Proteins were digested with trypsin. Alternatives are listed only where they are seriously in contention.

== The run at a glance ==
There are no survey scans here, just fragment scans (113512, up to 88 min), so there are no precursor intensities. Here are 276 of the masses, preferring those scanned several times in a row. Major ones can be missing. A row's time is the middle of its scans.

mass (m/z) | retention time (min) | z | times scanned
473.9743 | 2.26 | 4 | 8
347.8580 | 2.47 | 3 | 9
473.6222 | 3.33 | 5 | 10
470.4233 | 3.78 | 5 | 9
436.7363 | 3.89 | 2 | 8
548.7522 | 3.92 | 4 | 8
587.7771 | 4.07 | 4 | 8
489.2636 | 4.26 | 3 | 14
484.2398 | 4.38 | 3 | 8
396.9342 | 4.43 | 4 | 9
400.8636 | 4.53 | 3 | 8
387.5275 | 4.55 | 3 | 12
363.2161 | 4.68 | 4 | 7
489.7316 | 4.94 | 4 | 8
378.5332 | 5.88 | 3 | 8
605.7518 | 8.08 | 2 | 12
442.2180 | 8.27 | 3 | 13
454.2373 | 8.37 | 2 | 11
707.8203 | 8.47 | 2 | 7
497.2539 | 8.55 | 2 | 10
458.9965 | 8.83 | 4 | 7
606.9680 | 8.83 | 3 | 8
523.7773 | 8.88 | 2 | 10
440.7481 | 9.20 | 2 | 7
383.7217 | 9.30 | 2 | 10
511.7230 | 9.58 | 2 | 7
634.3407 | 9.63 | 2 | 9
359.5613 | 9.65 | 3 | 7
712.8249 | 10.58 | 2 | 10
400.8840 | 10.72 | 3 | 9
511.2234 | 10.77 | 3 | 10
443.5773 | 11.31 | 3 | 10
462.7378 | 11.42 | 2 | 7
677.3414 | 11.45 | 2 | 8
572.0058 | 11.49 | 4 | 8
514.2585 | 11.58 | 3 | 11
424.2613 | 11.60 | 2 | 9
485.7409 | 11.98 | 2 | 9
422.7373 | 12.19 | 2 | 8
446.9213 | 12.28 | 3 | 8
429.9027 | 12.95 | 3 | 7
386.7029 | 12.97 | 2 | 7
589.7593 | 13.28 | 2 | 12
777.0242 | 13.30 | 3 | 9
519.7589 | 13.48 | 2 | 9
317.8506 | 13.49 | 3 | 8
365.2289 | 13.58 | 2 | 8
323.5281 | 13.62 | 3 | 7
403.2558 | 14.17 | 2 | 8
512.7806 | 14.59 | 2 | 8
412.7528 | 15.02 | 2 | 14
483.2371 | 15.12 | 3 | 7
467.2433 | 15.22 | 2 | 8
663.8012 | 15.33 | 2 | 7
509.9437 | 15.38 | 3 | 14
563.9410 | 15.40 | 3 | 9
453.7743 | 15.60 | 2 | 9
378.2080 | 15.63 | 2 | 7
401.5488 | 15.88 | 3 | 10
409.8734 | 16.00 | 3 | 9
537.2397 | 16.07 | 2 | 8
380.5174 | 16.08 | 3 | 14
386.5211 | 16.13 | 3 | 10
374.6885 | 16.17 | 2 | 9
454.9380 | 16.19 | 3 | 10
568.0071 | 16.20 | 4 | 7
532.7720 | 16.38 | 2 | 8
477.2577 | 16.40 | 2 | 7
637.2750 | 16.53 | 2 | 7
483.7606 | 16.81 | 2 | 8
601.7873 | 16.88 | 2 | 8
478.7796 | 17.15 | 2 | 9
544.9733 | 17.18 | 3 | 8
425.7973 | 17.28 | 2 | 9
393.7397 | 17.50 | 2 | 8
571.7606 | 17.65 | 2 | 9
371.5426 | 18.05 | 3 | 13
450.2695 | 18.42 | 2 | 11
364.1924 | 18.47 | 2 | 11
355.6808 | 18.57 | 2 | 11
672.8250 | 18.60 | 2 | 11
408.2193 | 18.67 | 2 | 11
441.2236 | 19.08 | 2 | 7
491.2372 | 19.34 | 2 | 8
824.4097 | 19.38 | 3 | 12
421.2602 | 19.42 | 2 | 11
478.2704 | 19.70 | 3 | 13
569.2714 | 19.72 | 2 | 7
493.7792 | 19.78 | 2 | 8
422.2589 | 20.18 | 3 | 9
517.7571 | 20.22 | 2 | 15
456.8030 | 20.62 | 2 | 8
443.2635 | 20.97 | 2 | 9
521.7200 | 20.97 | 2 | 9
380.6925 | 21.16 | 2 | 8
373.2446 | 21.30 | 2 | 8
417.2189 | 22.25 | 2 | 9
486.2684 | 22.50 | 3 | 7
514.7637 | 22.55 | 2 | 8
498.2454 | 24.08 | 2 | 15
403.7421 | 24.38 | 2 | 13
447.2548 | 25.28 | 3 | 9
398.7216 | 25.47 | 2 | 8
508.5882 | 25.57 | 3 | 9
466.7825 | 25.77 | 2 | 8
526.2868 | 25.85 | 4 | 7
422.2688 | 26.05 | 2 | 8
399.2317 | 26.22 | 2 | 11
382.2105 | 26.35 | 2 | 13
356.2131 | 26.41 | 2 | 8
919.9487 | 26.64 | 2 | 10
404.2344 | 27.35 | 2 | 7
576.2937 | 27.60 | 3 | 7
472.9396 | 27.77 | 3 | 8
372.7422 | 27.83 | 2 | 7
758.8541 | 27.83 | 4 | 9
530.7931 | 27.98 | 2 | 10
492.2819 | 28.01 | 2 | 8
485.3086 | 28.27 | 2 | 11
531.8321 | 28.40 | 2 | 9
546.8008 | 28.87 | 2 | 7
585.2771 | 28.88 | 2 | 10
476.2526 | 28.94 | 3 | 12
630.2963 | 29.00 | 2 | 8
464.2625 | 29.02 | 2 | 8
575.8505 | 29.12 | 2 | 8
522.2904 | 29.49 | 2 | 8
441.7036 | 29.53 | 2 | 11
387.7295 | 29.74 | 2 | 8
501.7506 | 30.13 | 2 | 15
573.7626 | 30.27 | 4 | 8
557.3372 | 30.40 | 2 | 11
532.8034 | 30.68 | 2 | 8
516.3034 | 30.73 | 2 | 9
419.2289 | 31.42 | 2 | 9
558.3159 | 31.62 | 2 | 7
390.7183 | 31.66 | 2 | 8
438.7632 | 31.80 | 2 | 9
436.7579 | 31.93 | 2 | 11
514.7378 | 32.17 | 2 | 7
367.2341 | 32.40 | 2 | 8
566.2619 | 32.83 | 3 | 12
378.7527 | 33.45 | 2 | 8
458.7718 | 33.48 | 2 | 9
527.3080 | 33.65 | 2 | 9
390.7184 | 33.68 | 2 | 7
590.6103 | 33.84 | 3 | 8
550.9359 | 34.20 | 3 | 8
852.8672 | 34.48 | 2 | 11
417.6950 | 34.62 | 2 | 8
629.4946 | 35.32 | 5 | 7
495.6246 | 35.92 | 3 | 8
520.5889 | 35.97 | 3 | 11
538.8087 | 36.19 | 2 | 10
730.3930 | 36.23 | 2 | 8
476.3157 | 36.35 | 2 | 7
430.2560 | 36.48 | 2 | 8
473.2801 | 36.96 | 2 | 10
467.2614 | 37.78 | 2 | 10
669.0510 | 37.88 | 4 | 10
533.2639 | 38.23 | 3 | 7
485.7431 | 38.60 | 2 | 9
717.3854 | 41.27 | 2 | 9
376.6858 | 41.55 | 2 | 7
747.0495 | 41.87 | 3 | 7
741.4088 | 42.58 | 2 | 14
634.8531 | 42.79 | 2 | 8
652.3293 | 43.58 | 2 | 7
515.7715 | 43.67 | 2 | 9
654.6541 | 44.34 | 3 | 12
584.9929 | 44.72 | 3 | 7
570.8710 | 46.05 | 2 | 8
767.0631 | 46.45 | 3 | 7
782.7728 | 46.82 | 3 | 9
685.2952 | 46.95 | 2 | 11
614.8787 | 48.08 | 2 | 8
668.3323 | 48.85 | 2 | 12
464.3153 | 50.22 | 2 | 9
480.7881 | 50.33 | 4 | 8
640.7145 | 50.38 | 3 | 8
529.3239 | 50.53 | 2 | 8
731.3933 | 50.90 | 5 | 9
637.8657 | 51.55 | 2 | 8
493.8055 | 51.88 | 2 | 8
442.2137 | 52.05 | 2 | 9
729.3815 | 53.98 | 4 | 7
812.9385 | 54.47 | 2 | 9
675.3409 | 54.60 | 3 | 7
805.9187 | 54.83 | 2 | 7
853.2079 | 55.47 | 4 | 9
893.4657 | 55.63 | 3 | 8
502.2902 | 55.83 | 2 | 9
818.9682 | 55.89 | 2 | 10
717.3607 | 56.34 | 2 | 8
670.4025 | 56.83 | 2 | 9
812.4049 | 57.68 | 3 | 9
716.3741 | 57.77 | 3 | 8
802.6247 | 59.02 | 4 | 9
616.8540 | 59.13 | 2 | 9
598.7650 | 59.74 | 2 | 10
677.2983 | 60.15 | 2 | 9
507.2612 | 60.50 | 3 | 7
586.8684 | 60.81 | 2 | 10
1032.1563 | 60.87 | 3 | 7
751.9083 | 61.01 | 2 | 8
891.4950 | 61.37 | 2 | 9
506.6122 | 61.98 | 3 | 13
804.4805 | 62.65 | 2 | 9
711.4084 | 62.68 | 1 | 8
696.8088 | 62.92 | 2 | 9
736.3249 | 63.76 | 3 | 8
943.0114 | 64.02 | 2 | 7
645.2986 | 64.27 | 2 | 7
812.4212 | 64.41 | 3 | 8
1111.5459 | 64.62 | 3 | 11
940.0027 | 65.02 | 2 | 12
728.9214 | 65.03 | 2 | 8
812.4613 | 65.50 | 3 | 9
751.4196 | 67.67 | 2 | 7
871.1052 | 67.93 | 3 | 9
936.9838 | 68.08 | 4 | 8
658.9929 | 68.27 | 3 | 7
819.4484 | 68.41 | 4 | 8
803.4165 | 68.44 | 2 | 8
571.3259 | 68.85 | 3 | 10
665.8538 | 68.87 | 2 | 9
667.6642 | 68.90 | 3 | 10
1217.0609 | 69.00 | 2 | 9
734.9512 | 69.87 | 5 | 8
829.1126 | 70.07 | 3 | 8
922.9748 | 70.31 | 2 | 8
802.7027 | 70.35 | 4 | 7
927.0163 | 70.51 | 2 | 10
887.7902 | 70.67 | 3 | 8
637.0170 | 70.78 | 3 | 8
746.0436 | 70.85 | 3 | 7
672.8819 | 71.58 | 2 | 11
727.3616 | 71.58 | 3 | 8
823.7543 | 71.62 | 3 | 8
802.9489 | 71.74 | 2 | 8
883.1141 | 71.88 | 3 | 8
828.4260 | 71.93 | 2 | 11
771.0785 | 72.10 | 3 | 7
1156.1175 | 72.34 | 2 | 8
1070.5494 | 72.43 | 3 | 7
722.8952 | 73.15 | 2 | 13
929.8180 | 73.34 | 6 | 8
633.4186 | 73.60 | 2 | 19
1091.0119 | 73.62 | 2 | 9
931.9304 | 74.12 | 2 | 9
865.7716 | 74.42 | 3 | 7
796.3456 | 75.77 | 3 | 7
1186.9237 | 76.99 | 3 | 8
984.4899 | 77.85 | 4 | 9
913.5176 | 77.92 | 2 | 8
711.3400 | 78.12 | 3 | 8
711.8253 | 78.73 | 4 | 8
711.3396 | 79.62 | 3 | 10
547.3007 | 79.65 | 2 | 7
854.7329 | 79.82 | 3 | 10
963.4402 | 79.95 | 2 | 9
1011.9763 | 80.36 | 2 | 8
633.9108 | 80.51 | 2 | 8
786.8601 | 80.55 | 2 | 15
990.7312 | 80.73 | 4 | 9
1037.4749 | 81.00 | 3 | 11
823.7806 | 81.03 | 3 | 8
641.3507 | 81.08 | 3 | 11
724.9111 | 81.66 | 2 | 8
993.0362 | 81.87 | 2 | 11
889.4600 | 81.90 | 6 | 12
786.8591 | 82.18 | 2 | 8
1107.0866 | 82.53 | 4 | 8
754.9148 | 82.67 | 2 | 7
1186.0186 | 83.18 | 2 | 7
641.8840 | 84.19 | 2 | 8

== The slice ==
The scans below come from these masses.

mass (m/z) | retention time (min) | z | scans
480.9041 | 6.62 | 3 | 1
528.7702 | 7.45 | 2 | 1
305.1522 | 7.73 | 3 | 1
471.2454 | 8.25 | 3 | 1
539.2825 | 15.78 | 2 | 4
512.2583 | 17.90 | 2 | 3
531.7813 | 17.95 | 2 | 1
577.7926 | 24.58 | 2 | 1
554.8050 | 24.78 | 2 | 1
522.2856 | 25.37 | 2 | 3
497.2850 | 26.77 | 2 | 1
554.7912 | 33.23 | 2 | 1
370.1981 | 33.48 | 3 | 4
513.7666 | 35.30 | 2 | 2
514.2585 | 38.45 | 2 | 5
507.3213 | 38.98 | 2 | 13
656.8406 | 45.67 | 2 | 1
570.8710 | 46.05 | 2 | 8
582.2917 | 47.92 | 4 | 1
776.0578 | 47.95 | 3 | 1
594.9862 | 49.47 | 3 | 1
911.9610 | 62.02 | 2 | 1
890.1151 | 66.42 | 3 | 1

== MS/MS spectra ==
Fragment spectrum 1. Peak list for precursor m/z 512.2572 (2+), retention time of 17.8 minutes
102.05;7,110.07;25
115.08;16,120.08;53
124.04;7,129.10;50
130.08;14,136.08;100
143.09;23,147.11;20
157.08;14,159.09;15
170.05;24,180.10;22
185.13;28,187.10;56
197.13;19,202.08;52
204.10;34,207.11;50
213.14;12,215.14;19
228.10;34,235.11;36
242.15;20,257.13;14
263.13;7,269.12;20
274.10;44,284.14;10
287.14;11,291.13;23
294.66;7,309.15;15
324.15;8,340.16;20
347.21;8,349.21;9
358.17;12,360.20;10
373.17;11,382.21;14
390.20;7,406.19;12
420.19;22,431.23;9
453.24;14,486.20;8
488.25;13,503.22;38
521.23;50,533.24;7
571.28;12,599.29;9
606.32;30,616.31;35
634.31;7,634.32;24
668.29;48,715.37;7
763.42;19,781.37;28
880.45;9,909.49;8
Top hit: YAGQTIVSNA [0.99]
Fragment matches: 136.08: imm. Y; 204.10: y2; 207.11: a2; 235.11: b2; 269.12: int GQT-H2O; 274.10: y3-NH3; 287.14: int GQT; 291.13: y3; 358.17: int AGQT; 373.17: y4-NH3; 390.20: y4; 420.19: b4; 503.22: b5-H2O; 521.23: b5; 606.32: a6; 616.31: b6-H2O; 634.32: b6; 715.37: b7-H2O

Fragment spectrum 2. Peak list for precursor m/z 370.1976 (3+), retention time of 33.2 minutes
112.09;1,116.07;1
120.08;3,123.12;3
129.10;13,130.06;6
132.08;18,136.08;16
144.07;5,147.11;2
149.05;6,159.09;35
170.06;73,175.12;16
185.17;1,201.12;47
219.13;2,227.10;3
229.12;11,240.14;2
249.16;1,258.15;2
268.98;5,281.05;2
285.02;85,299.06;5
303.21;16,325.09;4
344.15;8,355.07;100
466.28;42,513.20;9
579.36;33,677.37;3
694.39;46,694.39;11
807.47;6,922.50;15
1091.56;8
Top hit: WDLDLYKR [0.99]
Fragment matches: 112.09: imm. R-NH3; 136.08: imm. Y; 159.09: imm. W; 175.12: y1; 303.21: y2; 344.15: int DLD; 466.28: y3; 579.36: y4; 694.39: y5; 807.47: y6; 922.50: y7

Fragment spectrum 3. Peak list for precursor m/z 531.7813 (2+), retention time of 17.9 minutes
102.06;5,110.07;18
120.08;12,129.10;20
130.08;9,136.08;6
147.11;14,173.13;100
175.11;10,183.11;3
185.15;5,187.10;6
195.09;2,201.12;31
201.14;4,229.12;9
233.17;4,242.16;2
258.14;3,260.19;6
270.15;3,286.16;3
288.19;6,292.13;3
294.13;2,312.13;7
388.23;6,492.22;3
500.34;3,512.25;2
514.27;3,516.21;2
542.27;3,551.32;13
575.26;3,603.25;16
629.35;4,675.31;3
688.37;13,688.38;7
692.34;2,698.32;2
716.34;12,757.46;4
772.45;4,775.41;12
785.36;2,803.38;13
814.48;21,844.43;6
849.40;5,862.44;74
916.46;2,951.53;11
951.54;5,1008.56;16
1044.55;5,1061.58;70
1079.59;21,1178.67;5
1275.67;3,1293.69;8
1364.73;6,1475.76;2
Top hit: SISSHYQLK [0.99]
Fragment matches: 110.07: imm. H; 136.08: imm. Y; 173.13: a2; 183.11: b2-H2O; 201.12: b2; 260.19: y2; 292.13: int YQ; 312.13: int SSH; 512.25: b5; 542.27: int HYQL; 551.32: y4; 675.31: b6; 688.38: y5; 775.41: y6; 785.36: b7-H2O; 803.38: b7; 844.43: y7-H2O; 862.44: y7; 916.46: b8

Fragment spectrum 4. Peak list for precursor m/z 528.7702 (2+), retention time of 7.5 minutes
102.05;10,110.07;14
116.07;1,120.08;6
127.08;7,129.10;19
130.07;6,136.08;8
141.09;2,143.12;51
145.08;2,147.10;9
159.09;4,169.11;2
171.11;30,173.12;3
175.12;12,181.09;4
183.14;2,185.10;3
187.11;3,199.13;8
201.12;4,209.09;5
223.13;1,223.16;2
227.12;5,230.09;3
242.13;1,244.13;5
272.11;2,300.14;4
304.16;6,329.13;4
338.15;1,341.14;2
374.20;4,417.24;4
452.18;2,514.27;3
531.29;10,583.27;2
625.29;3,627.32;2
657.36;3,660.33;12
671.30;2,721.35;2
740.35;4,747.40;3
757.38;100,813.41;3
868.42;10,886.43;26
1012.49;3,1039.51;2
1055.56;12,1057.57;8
Top hit: AVEPENLER [0.99]
Fragment matches: 102.05: imm. E; 143.12: a2; 175.12: y1; 304.16: y2; 341.14: int PEN; 417.24: y3; 514.27: y4-NH3; 531.29: y4; 583.27: int PENLE; 660.33: y5; 740.35: y6-NH3; 757.38: y6; 868.42: y7-H2O; 886.43: y7

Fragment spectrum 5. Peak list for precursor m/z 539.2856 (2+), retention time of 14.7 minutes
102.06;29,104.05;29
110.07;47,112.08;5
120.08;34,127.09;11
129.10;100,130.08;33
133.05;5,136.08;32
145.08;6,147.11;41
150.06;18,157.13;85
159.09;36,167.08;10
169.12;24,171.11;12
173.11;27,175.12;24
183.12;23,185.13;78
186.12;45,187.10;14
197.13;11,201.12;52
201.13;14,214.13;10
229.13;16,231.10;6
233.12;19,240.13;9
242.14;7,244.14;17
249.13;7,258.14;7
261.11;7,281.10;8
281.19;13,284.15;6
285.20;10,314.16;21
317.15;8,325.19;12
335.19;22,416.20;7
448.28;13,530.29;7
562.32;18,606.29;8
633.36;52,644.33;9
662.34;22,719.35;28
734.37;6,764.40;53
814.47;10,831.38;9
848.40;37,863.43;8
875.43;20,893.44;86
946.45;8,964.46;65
Top hit: LAEMANLSTK [0.99]
Fragment matches: 102.06: imm. E; 104.05: imm. M; 147.11: y1; 185.13: b2; 335.19: y3; 448.28: y4; 530.29: prec-H2O++; 562.32: y5; 633.36: y6; 764.40: y7; 875.43: y8-H2O; 893.44: y8; 946.45: y9-H2O; 964.46: y9

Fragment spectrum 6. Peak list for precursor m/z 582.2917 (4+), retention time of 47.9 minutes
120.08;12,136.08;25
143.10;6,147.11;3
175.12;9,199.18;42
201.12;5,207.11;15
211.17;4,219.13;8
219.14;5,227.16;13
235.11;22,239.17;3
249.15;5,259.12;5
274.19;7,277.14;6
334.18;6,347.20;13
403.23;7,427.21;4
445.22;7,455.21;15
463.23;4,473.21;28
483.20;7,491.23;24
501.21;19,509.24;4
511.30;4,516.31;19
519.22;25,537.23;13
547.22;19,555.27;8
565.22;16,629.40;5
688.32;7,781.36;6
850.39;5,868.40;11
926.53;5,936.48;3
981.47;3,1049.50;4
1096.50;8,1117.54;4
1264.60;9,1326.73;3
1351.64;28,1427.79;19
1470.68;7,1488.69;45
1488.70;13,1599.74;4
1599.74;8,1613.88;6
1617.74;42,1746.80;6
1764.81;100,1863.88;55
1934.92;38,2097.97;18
Top hit: IIYAVFEHSFWSRPEDTAR with an M+2 precursor [0.99]
Fragment matches: 120.08: imm. F; 136.08: imm. Y; 175.12: y1; 207.11: int YA-CO; 235.11: int YA; 334.18: int YAV; 501.21: int FEHS; 688.32: y6; 1117.54: y9; 1264.60: y10; 1351.64: y11; 1470.68: y12-H2O; 1488.70: y12; 1599.74: y13-H2O; 1617.74: y13; 1746.80: y14-H2O; 1764.81: y14; 1863.88: y15; 1934.92: y16; 2097.97: y17

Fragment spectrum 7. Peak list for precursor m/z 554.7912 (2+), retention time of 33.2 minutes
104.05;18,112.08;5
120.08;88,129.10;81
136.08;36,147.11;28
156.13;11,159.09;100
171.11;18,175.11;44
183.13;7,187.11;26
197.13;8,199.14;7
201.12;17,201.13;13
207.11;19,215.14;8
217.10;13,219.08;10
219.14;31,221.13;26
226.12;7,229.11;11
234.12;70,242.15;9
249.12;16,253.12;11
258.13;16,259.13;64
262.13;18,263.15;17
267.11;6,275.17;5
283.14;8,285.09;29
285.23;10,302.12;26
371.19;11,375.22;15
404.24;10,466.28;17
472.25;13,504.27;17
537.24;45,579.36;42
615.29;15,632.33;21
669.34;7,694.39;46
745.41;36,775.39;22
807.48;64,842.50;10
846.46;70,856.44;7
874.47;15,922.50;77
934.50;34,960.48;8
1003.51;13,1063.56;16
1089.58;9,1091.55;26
Same neutral mass as scan 2, in a different charge state and at about the same time. Shared peaks include that scan's y3, y4, y5, y6 and y7.
Top hit: WDLDLYKR [0.98]
Fragment matches: 136.08: imm. Y; 404.24: y6++; 466.28: y3; 579.36: y4; 694.39: y5; 807.48: y6; 922.50: y7

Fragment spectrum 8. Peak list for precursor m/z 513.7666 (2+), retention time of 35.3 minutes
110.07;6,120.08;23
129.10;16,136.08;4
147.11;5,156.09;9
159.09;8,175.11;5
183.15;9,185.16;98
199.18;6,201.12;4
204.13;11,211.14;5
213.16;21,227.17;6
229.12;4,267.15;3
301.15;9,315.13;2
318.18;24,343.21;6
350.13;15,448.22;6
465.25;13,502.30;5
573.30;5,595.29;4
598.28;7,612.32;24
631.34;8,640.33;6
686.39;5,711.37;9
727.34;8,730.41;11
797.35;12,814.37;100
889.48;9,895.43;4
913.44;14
Top hit: LVSDFFNGK [0.99]
Fragment matches: 120.08: imm. F; 147.11: y1; 185.16: a2; 204.13: y2; 213.16: b2; 301.15: y3-NH3; 318.18: y3; 350.13: int SDF; 448.22: y4-NH3; 465.25: y4; 595.29: y5-NH3; 612.32: y5; 727.34: y6; 797.35: y7-NH3; 814.37: y7; 895.43: y8-H2O; 913.44: y8

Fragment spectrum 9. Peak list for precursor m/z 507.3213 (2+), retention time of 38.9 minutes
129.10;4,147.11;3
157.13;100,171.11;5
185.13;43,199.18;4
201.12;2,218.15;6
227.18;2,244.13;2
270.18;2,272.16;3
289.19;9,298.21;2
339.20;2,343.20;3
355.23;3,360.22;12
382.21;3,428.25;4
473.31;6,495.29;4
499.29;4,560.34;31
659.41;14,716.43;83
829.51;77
Top hit: AILGVSLAAAK [0.99]
Fragment matches: 129.10: y1-H2O; 147.11: y1; 157.13: a2; 171.11: int LG; 185.13: b2; 199.18: int IL-CO; 201.12: y2-NH3; 218.15: y2; 227.18: int IL; 244.13: int GVS; 270.18: int LGV; 272.16: y3-NH3; 289.19: y3; 298.21: b3; 343.20: y4-NH3; 355.23: b4; 360.22: y4; 473.31: y5; 560.34: y6; 659.41: y7; 716.43: y8; 829.51: y9

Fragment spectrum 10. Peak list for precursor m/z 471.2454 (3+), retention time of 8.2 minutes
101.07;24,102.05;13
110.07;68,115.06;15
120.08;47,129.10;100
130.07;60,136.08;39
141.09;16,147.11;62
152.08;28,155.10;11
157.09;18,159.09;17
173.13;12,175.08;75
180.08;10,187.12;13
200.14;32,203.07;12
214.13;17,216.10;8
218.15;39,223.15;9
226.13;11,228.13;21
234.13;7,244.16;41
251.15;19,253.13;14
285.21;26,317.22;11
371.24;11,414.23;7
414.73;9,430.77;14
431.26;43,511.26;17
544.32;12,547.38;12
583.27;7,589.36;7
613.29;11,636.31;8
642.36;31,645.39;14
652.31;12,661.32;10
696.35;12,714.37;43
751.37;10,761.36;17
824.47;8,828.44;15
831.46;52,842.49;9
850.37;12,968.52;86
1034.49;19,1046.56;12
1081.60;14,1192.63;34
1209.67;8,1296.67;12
Top hit: DSQLHGETINVAK [0.99]
Fragment matches: 101.07: imm. Q; 110.07: imm. H; 147.11: y1; 200.14: y2-H2O; 203.07: b2; 218.15: y2; 317.22: y3; 414.23: y4-NH3; 431.26: y4; 645.39: y6; 831.46: y8; 850.37: b8-H2O; 968.52: y9; 1081.60: y10; 1192.63: y11-NH3; 1209.67: y11

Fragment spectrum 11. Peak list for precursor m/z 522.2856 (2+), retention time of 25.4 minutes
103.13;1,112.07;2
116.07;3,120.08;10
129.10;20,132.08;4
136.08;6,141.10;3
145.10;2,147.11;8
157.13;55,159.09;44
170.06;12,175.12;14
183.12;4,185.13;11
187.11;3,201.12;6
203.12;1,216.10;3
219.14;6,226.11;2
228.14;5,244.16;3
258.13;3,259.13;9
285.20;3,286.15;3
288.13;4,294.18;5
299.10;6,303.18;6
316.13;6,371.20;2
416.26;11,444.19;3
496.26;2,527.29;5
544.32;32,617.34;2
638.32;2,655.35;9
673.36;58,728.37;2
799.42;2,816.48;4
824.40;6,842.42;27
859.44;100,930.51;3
Top hit: AIWEQIQR [0.99]
Fragment matches: 157.13: a2; 159.09: imm. W; 175.12: y1; 185.13: b2; 286.15: y2-NH3; 288.13: int WE-CO; 303.18: y2; 316.13: int WE; 371.20: b3; 416.26: y3; 444.19: int WEQ; 527.29: y4-NH3; 544.32: y4; 655.35: y5-H2O; 673.36: y5; 842.42: y6-NH3; 859.44: y6

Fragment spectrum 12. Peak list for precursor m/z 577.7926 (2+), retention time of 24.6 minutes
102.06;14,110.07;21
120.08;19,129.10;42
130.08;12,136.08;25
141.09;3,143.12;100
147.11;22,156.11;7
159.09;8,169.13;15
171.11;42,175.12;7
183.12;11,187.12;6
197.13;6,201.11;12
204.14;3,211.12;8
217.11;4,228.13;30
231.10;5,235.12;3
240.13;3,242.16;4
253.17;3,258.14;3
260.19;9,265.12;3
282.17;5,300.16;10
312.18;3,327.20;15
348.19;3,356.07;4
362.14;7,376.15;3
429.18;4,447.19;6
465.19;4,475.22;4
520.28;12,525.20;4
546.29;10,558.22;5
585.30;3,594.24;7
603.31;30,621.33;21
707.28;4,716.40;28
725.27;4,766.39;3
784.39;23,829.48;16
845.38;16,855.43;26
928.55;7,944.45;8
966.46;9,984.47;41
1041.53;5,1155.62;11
Top hit: AVEAYTEMIK [0.99]
Fragment matches: 102.06: imm. E; 136.08: imm. Y; 143.12: a2; 147.11: y1; 171.11: b2; 231.10: int TE; 260.19: y2; 265.12: int YT; 300.16: b3; 362.14: int TEM; 475.22: int TEMI; 520.28: y4; 525.20: int YTEM; 603.31: y5-H2O; 621.33: y5; 766.39: y6-H2O; 784.39: y6; 855.43: y7; 966.46: y8-H2O; 984.47: y8

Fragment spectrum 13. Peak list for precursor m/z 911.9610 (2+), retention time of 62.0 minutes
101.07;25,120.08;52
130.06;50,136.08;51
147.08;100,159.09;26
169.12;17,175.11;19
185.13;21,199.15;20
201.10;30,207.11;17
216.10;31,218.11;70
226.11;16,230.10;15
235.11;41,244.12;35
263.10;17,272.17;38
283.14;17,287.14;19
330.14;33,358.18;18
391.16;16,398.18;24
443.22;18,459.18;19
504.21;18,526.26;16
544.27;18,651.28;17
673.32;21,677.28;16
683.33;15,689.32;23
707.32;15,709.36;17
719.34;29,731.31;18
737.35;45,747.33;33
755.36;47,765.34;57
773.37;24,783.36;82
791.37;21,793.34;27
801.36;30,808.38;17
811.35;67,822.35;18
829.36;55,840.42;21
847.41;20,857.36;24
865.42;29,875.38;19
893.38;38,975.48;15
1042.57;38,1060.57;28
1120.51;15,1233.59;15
Top hit: GSNALTYTSDQLQLLAQ [0.85]
Fragment matches: 101.07: imm. Q; 136.08: imm. Y; 218.11: y2; 330.14: b4; 443.22: b5; 526.26: b6-H2O; 544.27: b6; 689.32: b7-H2O; 707.32: b7; 791.37: b8-NH3; 808.38: b8; 1120.51: b11-H2O; 1233.59: b12-H2O

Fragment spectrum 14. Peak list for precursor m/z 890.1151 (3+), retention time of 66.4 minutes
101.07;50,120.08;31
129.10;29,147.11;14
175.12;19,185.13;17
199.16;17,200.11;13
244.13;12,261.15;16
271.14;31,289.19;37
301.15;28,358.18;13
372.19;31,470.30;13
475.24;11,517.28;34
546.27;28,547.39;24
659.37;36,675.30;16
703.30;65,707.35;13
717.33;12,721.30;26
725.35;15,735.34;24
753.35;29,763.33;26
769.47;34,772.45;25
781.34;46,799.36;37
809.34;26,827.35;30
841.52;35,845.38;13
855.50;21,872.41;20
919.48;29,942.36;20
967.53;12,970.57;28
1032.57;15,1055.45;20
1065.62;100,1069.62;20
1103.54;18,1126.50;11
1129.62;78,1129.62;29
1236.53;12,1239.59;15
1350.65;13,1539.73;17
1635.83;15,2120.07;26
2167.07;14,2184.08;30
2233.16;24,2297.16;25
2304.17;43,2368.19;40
Top hit: TAQAINDFNHGEQLPLM(+15.99)ILANWR [0.99]
Fragment matches: 101.07: imm. Q; 120.08: imm. F; 175.12: y1; 301.15: b3; 358.18: int PLM(+15.99); 372.19: b4; 475.24: y3; 546.27: y4; 659.37: y5; 772.45: y6; 919.48: y7; 1032.57: y8; 1065.62: y9-CH4SO; 1129.62: y9; 1539.73: b14; 2120.07: y18-CH4SO; 2167.07: y18-NH3; 2184.08: y18; 2233.16: y19-CH4SO; 2297.16: y19; 2368.19: y20

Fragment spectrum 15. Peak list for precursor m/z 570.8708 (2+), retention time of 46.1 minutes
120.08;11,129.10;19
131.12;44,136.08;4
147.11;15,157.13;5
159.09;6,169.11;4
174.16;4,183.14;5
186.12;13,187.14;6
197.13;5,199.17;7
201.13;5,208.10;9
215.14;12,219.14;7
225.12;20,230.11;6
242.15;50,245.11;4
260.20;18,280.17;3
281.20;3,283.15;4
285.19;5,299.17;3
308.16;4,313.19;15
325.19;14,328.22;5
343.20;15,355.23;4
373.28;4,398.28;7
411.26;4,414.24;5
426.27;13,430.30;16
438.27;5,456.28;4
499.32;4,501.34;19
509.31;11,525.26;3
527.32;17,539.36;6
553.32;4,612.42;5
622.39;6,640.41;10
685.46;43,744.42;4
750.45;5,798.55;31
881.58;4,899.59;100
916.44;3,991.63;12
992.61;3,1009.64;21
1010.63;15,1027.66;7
Top hit: IQTLIAAGIIK [0.98]
Fragment matches: 147.11: y1; 197.13: int TL-H2O; 215.14: int TL; 225.12: b2-NH3; 230.11: int QT; 242.15: b2; 260.20: y2; 313.19: int IAAG; 325.19: b3-H2O; 328.22: int TLI; 343.20: b3; 355.23: int AGII; 373.28: y3; 430.30: y4; 438.27: b4-H2O; 456.28: b4; 501.34: y5; 622.39: b6-H2O; 640.41: b6; 685.46: y7; 750.45: b8-H2O; 798.55: y8; 881.58: y9-H2O; 899.59: y9; 1009.64: y10-H2O; 1010.63: y10-NH3; 1027.66: y10

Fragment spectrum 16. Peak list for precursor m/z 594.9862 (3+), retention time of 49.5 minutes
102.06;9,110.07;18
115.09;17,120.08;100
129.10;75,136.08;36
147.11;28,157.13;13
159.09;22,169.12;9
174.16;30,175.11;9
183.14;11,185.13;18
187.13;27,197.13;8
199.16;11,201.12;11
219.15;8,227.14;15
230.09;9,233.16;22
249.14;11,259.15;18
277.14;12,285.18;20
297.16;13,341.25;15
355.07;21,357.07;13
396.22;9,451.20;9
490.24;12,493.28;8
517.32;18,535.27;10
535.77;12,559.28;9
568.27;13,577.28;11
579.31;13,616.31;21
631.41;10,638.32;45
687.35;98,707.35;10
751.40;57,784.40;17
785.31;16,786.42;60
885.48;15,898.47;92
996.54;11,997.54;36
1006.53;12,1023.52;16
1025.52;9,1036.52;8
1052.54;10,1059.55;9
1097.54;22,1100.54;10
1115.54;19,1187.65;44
Top hit: FKDPGAAVVFINDYVK [0.90]
Fragment matches: 120.08: imm. F; 136.08: imm. Y; 147.11: y1; 259.15: b2-NH3; 297.16: int PGAA; 616.31: b6; 638.32: y5; 687.35: b7; 751.40: y6; 786.42: b8; 885.48: b9; 898.47: y7; 997.54: y8

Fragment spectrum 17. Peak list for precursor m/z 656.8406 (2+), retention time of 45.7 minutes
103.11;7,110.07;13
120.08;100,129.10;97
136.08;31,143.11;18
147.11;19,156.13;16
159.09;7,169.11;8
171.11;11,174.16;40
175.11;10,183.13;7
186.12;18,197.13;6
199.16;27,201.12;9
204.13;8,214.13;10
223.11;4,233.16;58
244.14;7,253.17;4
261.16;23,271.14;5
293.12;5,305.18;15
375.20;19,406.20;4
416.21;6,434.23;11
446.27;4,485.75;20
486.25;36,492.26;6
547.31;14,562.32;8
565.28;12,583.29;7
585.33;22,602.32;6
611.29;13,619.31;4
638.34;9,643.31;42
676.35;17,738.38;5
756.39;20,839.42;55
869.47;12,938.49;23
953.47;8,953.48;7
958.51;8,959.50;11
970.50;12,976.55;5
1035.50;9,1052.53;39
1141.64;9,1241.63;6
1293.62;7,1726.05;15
Top hit: FLNVYELETGK [0.99]
Fragment matches: 120.08: imm. F; 129.10: y1-H2O; 136.08: imm. Y; 186.12: y2-H2O; 204.13: y2; 233.16: a2; 261.16: b2; 305.18: y3; 375.20: b3; 406.20: int YEL; 416.21: y4-H2O; 434.23: y4; 547.31: y5; 676.35: y6; 839.42: y7; 938.49: y8; 1035.50: y9-NH3; 1052.53: y9

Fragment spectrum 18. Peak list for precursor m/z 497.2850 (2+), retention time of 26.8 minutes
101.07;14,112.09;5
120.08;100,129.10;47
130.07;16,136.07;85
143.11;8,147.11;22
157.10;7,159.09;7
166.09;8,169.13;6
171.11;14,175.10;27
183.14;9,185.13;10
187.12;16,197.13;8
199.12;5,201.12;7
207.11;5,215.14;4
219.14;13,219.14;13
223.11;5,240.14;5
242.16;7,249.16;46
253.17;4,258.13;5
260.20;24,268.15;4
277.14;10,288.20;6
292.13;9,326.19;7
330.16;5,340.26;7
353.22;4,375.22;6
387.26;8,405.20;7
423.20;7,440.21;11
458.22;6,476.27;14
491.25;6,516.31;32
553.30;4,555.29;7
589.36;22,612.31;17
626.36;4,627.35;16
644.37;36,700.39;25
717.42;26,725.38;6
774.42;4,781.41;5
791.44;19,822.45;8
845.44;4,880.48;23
Top hit: LYQLTDIK [0.99]
Fragment matches: 136.07: imm. Y; 147.11: y1; 249.16: a2; 260.20: y2; 330.16: int LTD; 375.22: y3; 476.27: y4; 589.36: y5; 700.39: y6-NH3; 717.42: y6; 880.48: y7

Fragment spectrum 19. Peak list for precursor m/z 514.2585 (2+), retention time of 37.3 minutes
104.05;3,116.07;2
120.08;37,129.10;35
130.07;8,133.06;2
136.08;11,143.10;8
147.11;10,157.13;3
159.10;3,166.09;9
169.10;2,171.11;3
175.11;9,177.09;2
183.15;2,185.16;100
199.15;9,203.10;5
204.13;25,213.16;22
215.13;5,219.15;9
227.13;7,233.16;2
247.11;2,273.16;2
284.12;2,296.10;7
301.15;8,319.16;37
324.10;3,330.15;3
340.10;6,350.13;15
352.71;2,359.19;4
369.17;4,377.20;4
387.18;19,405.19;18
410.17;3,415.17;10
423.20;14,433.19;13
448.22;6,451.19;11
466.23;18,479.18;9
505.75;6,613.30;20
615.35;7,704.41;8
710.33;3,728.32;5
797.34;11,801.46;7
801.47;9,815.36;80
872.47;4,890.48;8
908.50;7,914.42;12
Relative to scan 8, the neutral mass is about 0.98 Da heavier. Recurring here: scan 8's b2, y1 and y2. Moved by the same mass: scan 8's y3 to 319.16, y4 to 466.23, y5 to 613.30, y6 to 728.32, y7 to 815.36.
Top hit: LVSDFFN(+0.98)GK [0.99]
Fragment matches: 120.08: imm. F; 129.10: y1-H2O; 147.11: y1; 185.16: a2; 204.13: y2; 213.16: b2; 301.15: y3-H2O; 319.16: y3; 350.13: int SDF; 410.17: int DFF; 448.22: y4-H2O; 466.23: y4; 505.75: prec-NH3++; 613.30: y5; 728.32: y6; 797.34: y7-H2O; 815.36: y7; 914.42: y8

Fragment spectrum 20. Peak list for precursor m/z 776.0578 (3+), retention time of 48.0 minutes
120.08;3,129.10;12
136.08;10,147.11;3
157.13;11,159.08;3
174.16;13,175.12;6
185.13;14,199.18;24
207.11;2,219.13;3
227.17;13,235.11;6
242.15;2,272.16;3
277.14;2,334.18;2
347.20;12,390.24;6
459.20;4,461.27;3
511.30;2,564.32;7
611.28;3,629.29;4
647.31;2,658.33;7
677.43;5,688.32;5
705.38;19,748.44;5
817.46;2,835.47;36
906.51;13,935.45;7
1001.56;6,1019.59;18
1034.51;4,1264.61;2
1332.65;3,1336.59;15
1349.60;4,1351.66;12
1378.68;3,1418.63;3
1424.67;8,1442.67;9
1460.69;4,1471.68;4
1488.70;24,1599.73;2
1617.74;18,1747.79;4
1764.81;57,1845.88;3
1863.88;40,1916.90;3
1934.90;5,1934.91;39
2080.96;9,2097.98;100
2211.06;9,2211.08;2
Top hit: IIYAVFEHSFWSRPEDTAR with an M+2 precursor [0.99]
Fragment matches: 120.08: imm. F; 136.08: imm. Y; 175.12: y1; 199.18: a2; 207.11: int YA-CO; 227.17: b2; 235.11: int YA; 334.18: int YAV; 347.20: y3; 390.24: b3; 461.27: b4; 688.32: y6; 1264.61: y10; 1471.68: y12-NH3; 1488.70: y12; 1599.73: y13-H2O; 1617.74: y13; 1747.79: y14-NH3; 1764.81: y14; 1863.88: y15; 1916.90: y16-H2O; 1934.91: y16; 2080.96: y17-NH3; 2097.98: y17; 2211.06: y18

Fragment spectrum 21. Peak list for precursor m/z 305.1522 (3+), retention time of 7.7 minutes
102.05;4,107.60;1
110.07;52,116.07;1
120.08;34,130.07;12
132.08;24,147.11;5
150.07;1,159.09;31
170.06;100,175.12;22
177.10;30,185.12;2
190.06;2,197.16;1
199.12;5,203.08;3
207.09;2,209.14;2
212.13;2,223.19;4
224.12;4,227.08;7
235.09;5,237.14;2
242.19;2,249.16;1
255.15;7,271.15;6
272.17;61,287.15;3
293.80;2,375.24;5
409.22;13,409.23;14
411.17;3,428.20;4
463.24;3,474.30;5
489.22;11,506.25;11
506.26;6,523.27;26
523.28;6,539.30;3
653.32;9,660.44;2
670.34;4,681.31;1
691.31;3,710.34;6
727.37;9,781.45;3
Top hit: WGFNHPR [0.99]
Fragment matches: 110.07: imm. H; 120.08: imm. F; 159.09: imm. W; 175.12: y1; 255.15: y2-NH3; 272.17: y2; 409.23: y3; 506.25: y4-NH3; 523.27: y4; 653.32: y5-NH3; 670.34: y5; 710.34: y6-NH3; 727.37: y6

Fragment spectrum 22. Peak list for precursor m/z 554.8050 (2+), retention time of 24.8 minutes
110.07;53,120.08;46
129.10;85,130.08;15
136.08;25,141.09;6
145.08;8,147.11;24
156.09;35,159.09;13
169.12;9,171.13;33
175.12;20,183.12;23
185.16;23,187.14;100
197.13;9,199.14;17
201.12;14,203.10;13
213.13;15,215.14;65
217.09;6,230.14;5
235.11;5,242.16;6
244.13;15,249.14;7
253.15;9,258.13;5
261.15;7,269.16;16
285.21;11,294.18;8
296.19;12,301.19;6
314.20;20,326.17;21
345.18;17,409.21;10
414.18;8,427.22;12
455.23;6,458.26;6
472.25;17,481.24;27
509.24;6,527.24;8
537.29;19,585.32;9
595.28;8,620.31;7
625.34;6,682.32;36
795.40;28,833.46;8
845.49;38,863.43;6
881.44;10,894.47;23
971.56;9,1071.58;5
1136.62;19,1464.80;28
Top hit: TLVISNPDIH [0.99]
Fragment matches: 110.07: imm. H; 187.14: a2; 197.13: b2-H2O; 215.14: b2; 269.16: y2; 296.19: b3-H2O; 314.20: b3; 326.17: int PDI; 481.24: y4; 595.28: y5; 682.32: y6; 795.40: y7; 894.47: y8

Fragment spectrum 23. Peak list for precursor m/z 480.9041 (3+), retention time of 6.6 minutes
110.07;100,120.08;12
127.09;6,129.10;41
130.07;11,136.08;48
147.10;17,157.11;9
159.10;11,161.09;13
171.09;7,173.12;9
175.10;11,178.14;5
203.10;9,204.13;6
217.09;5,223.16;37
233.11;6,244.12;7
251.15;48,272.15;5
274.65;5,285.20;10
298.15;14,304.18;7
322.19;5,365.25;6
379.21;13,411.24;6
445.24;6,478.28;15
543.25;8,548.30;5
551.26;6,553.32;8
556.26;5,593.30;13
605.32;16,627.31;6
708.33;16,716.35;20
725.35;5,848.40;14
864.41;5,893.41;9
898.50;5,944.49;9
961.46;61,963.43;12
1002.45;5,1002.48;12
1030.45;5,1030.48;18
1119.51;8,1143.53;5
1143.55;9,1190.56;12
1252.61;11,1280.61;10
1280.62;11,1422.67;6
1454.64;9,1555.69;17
Top hit: HLAGVDDQGHLHAA [0.99]
Fragment matches: 110.07: imm. H; 161.09: y2; 223.16: a2; 251.15: b2; 274.65: y5++; 298.15: y3; 304.18: b3-H2O; 322.19: b3; 379.21: b4; 411.24: y4; 478.28: b5; 548.30: y5; 551.26: y11-H2O++; 593.30: b6; 605.32: y6; 708.33: b7; 716.35: y7-NH3; 848.40: y8; 893.41: b9; 963.43: y9; 1002.48: a10; 1030.48: b10; 1119.51: y11; 1143.55: b11; 1190.56: y12; 1252.61: a12; 1280.61: b12

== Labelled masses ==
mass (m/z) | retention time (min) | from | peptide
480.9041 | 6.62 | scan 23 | HLAGVDDQGHLHAA
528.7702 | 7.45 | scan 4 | AVEPENLER
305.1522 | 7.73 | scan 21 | WGFNHPR
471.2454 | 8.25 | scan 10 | DSQLHGETINVAK
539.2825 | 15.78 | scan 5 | LAEMANLSTK
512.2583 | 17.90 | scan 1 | YAGQTIVSNA
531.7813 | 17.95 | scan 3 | SISSHYQLK
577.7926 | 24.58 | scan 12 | AVEAYTEMIK
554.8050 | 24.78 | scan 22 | TLVISNPDIH
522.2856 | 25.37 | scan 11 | AIWEQIQR
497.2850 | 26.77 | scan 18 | LYQLTDIK
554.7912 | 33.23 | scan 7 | WDLDLYKR
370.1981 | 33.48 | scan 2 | WDLDLYKR
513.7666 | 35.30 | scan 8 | LVSDFFNGK
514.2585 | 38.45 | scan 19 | LVSDFFN(+0.98)GK
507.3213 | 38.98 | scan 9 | AILGVSLAAAK
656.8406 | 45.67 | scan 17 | FLNVYELETGK
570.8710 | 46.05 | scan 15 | IQTLIAAGIIK
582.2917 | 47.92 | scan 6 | IIYAVFEHSFWSRPEDTAR with an M+2 precursor
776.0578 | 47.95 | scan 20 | IIYAVFEHSFWSRPEDTAR with an M+2 precursor
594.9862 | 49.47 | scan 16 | FKDPGAAVVFINDYVK
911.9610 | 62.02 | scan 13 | GSNALTYTSDQLQLLAQ
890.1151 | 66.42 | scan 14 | TAQAINDFNHGEQLPLM(+15.99)ILANWR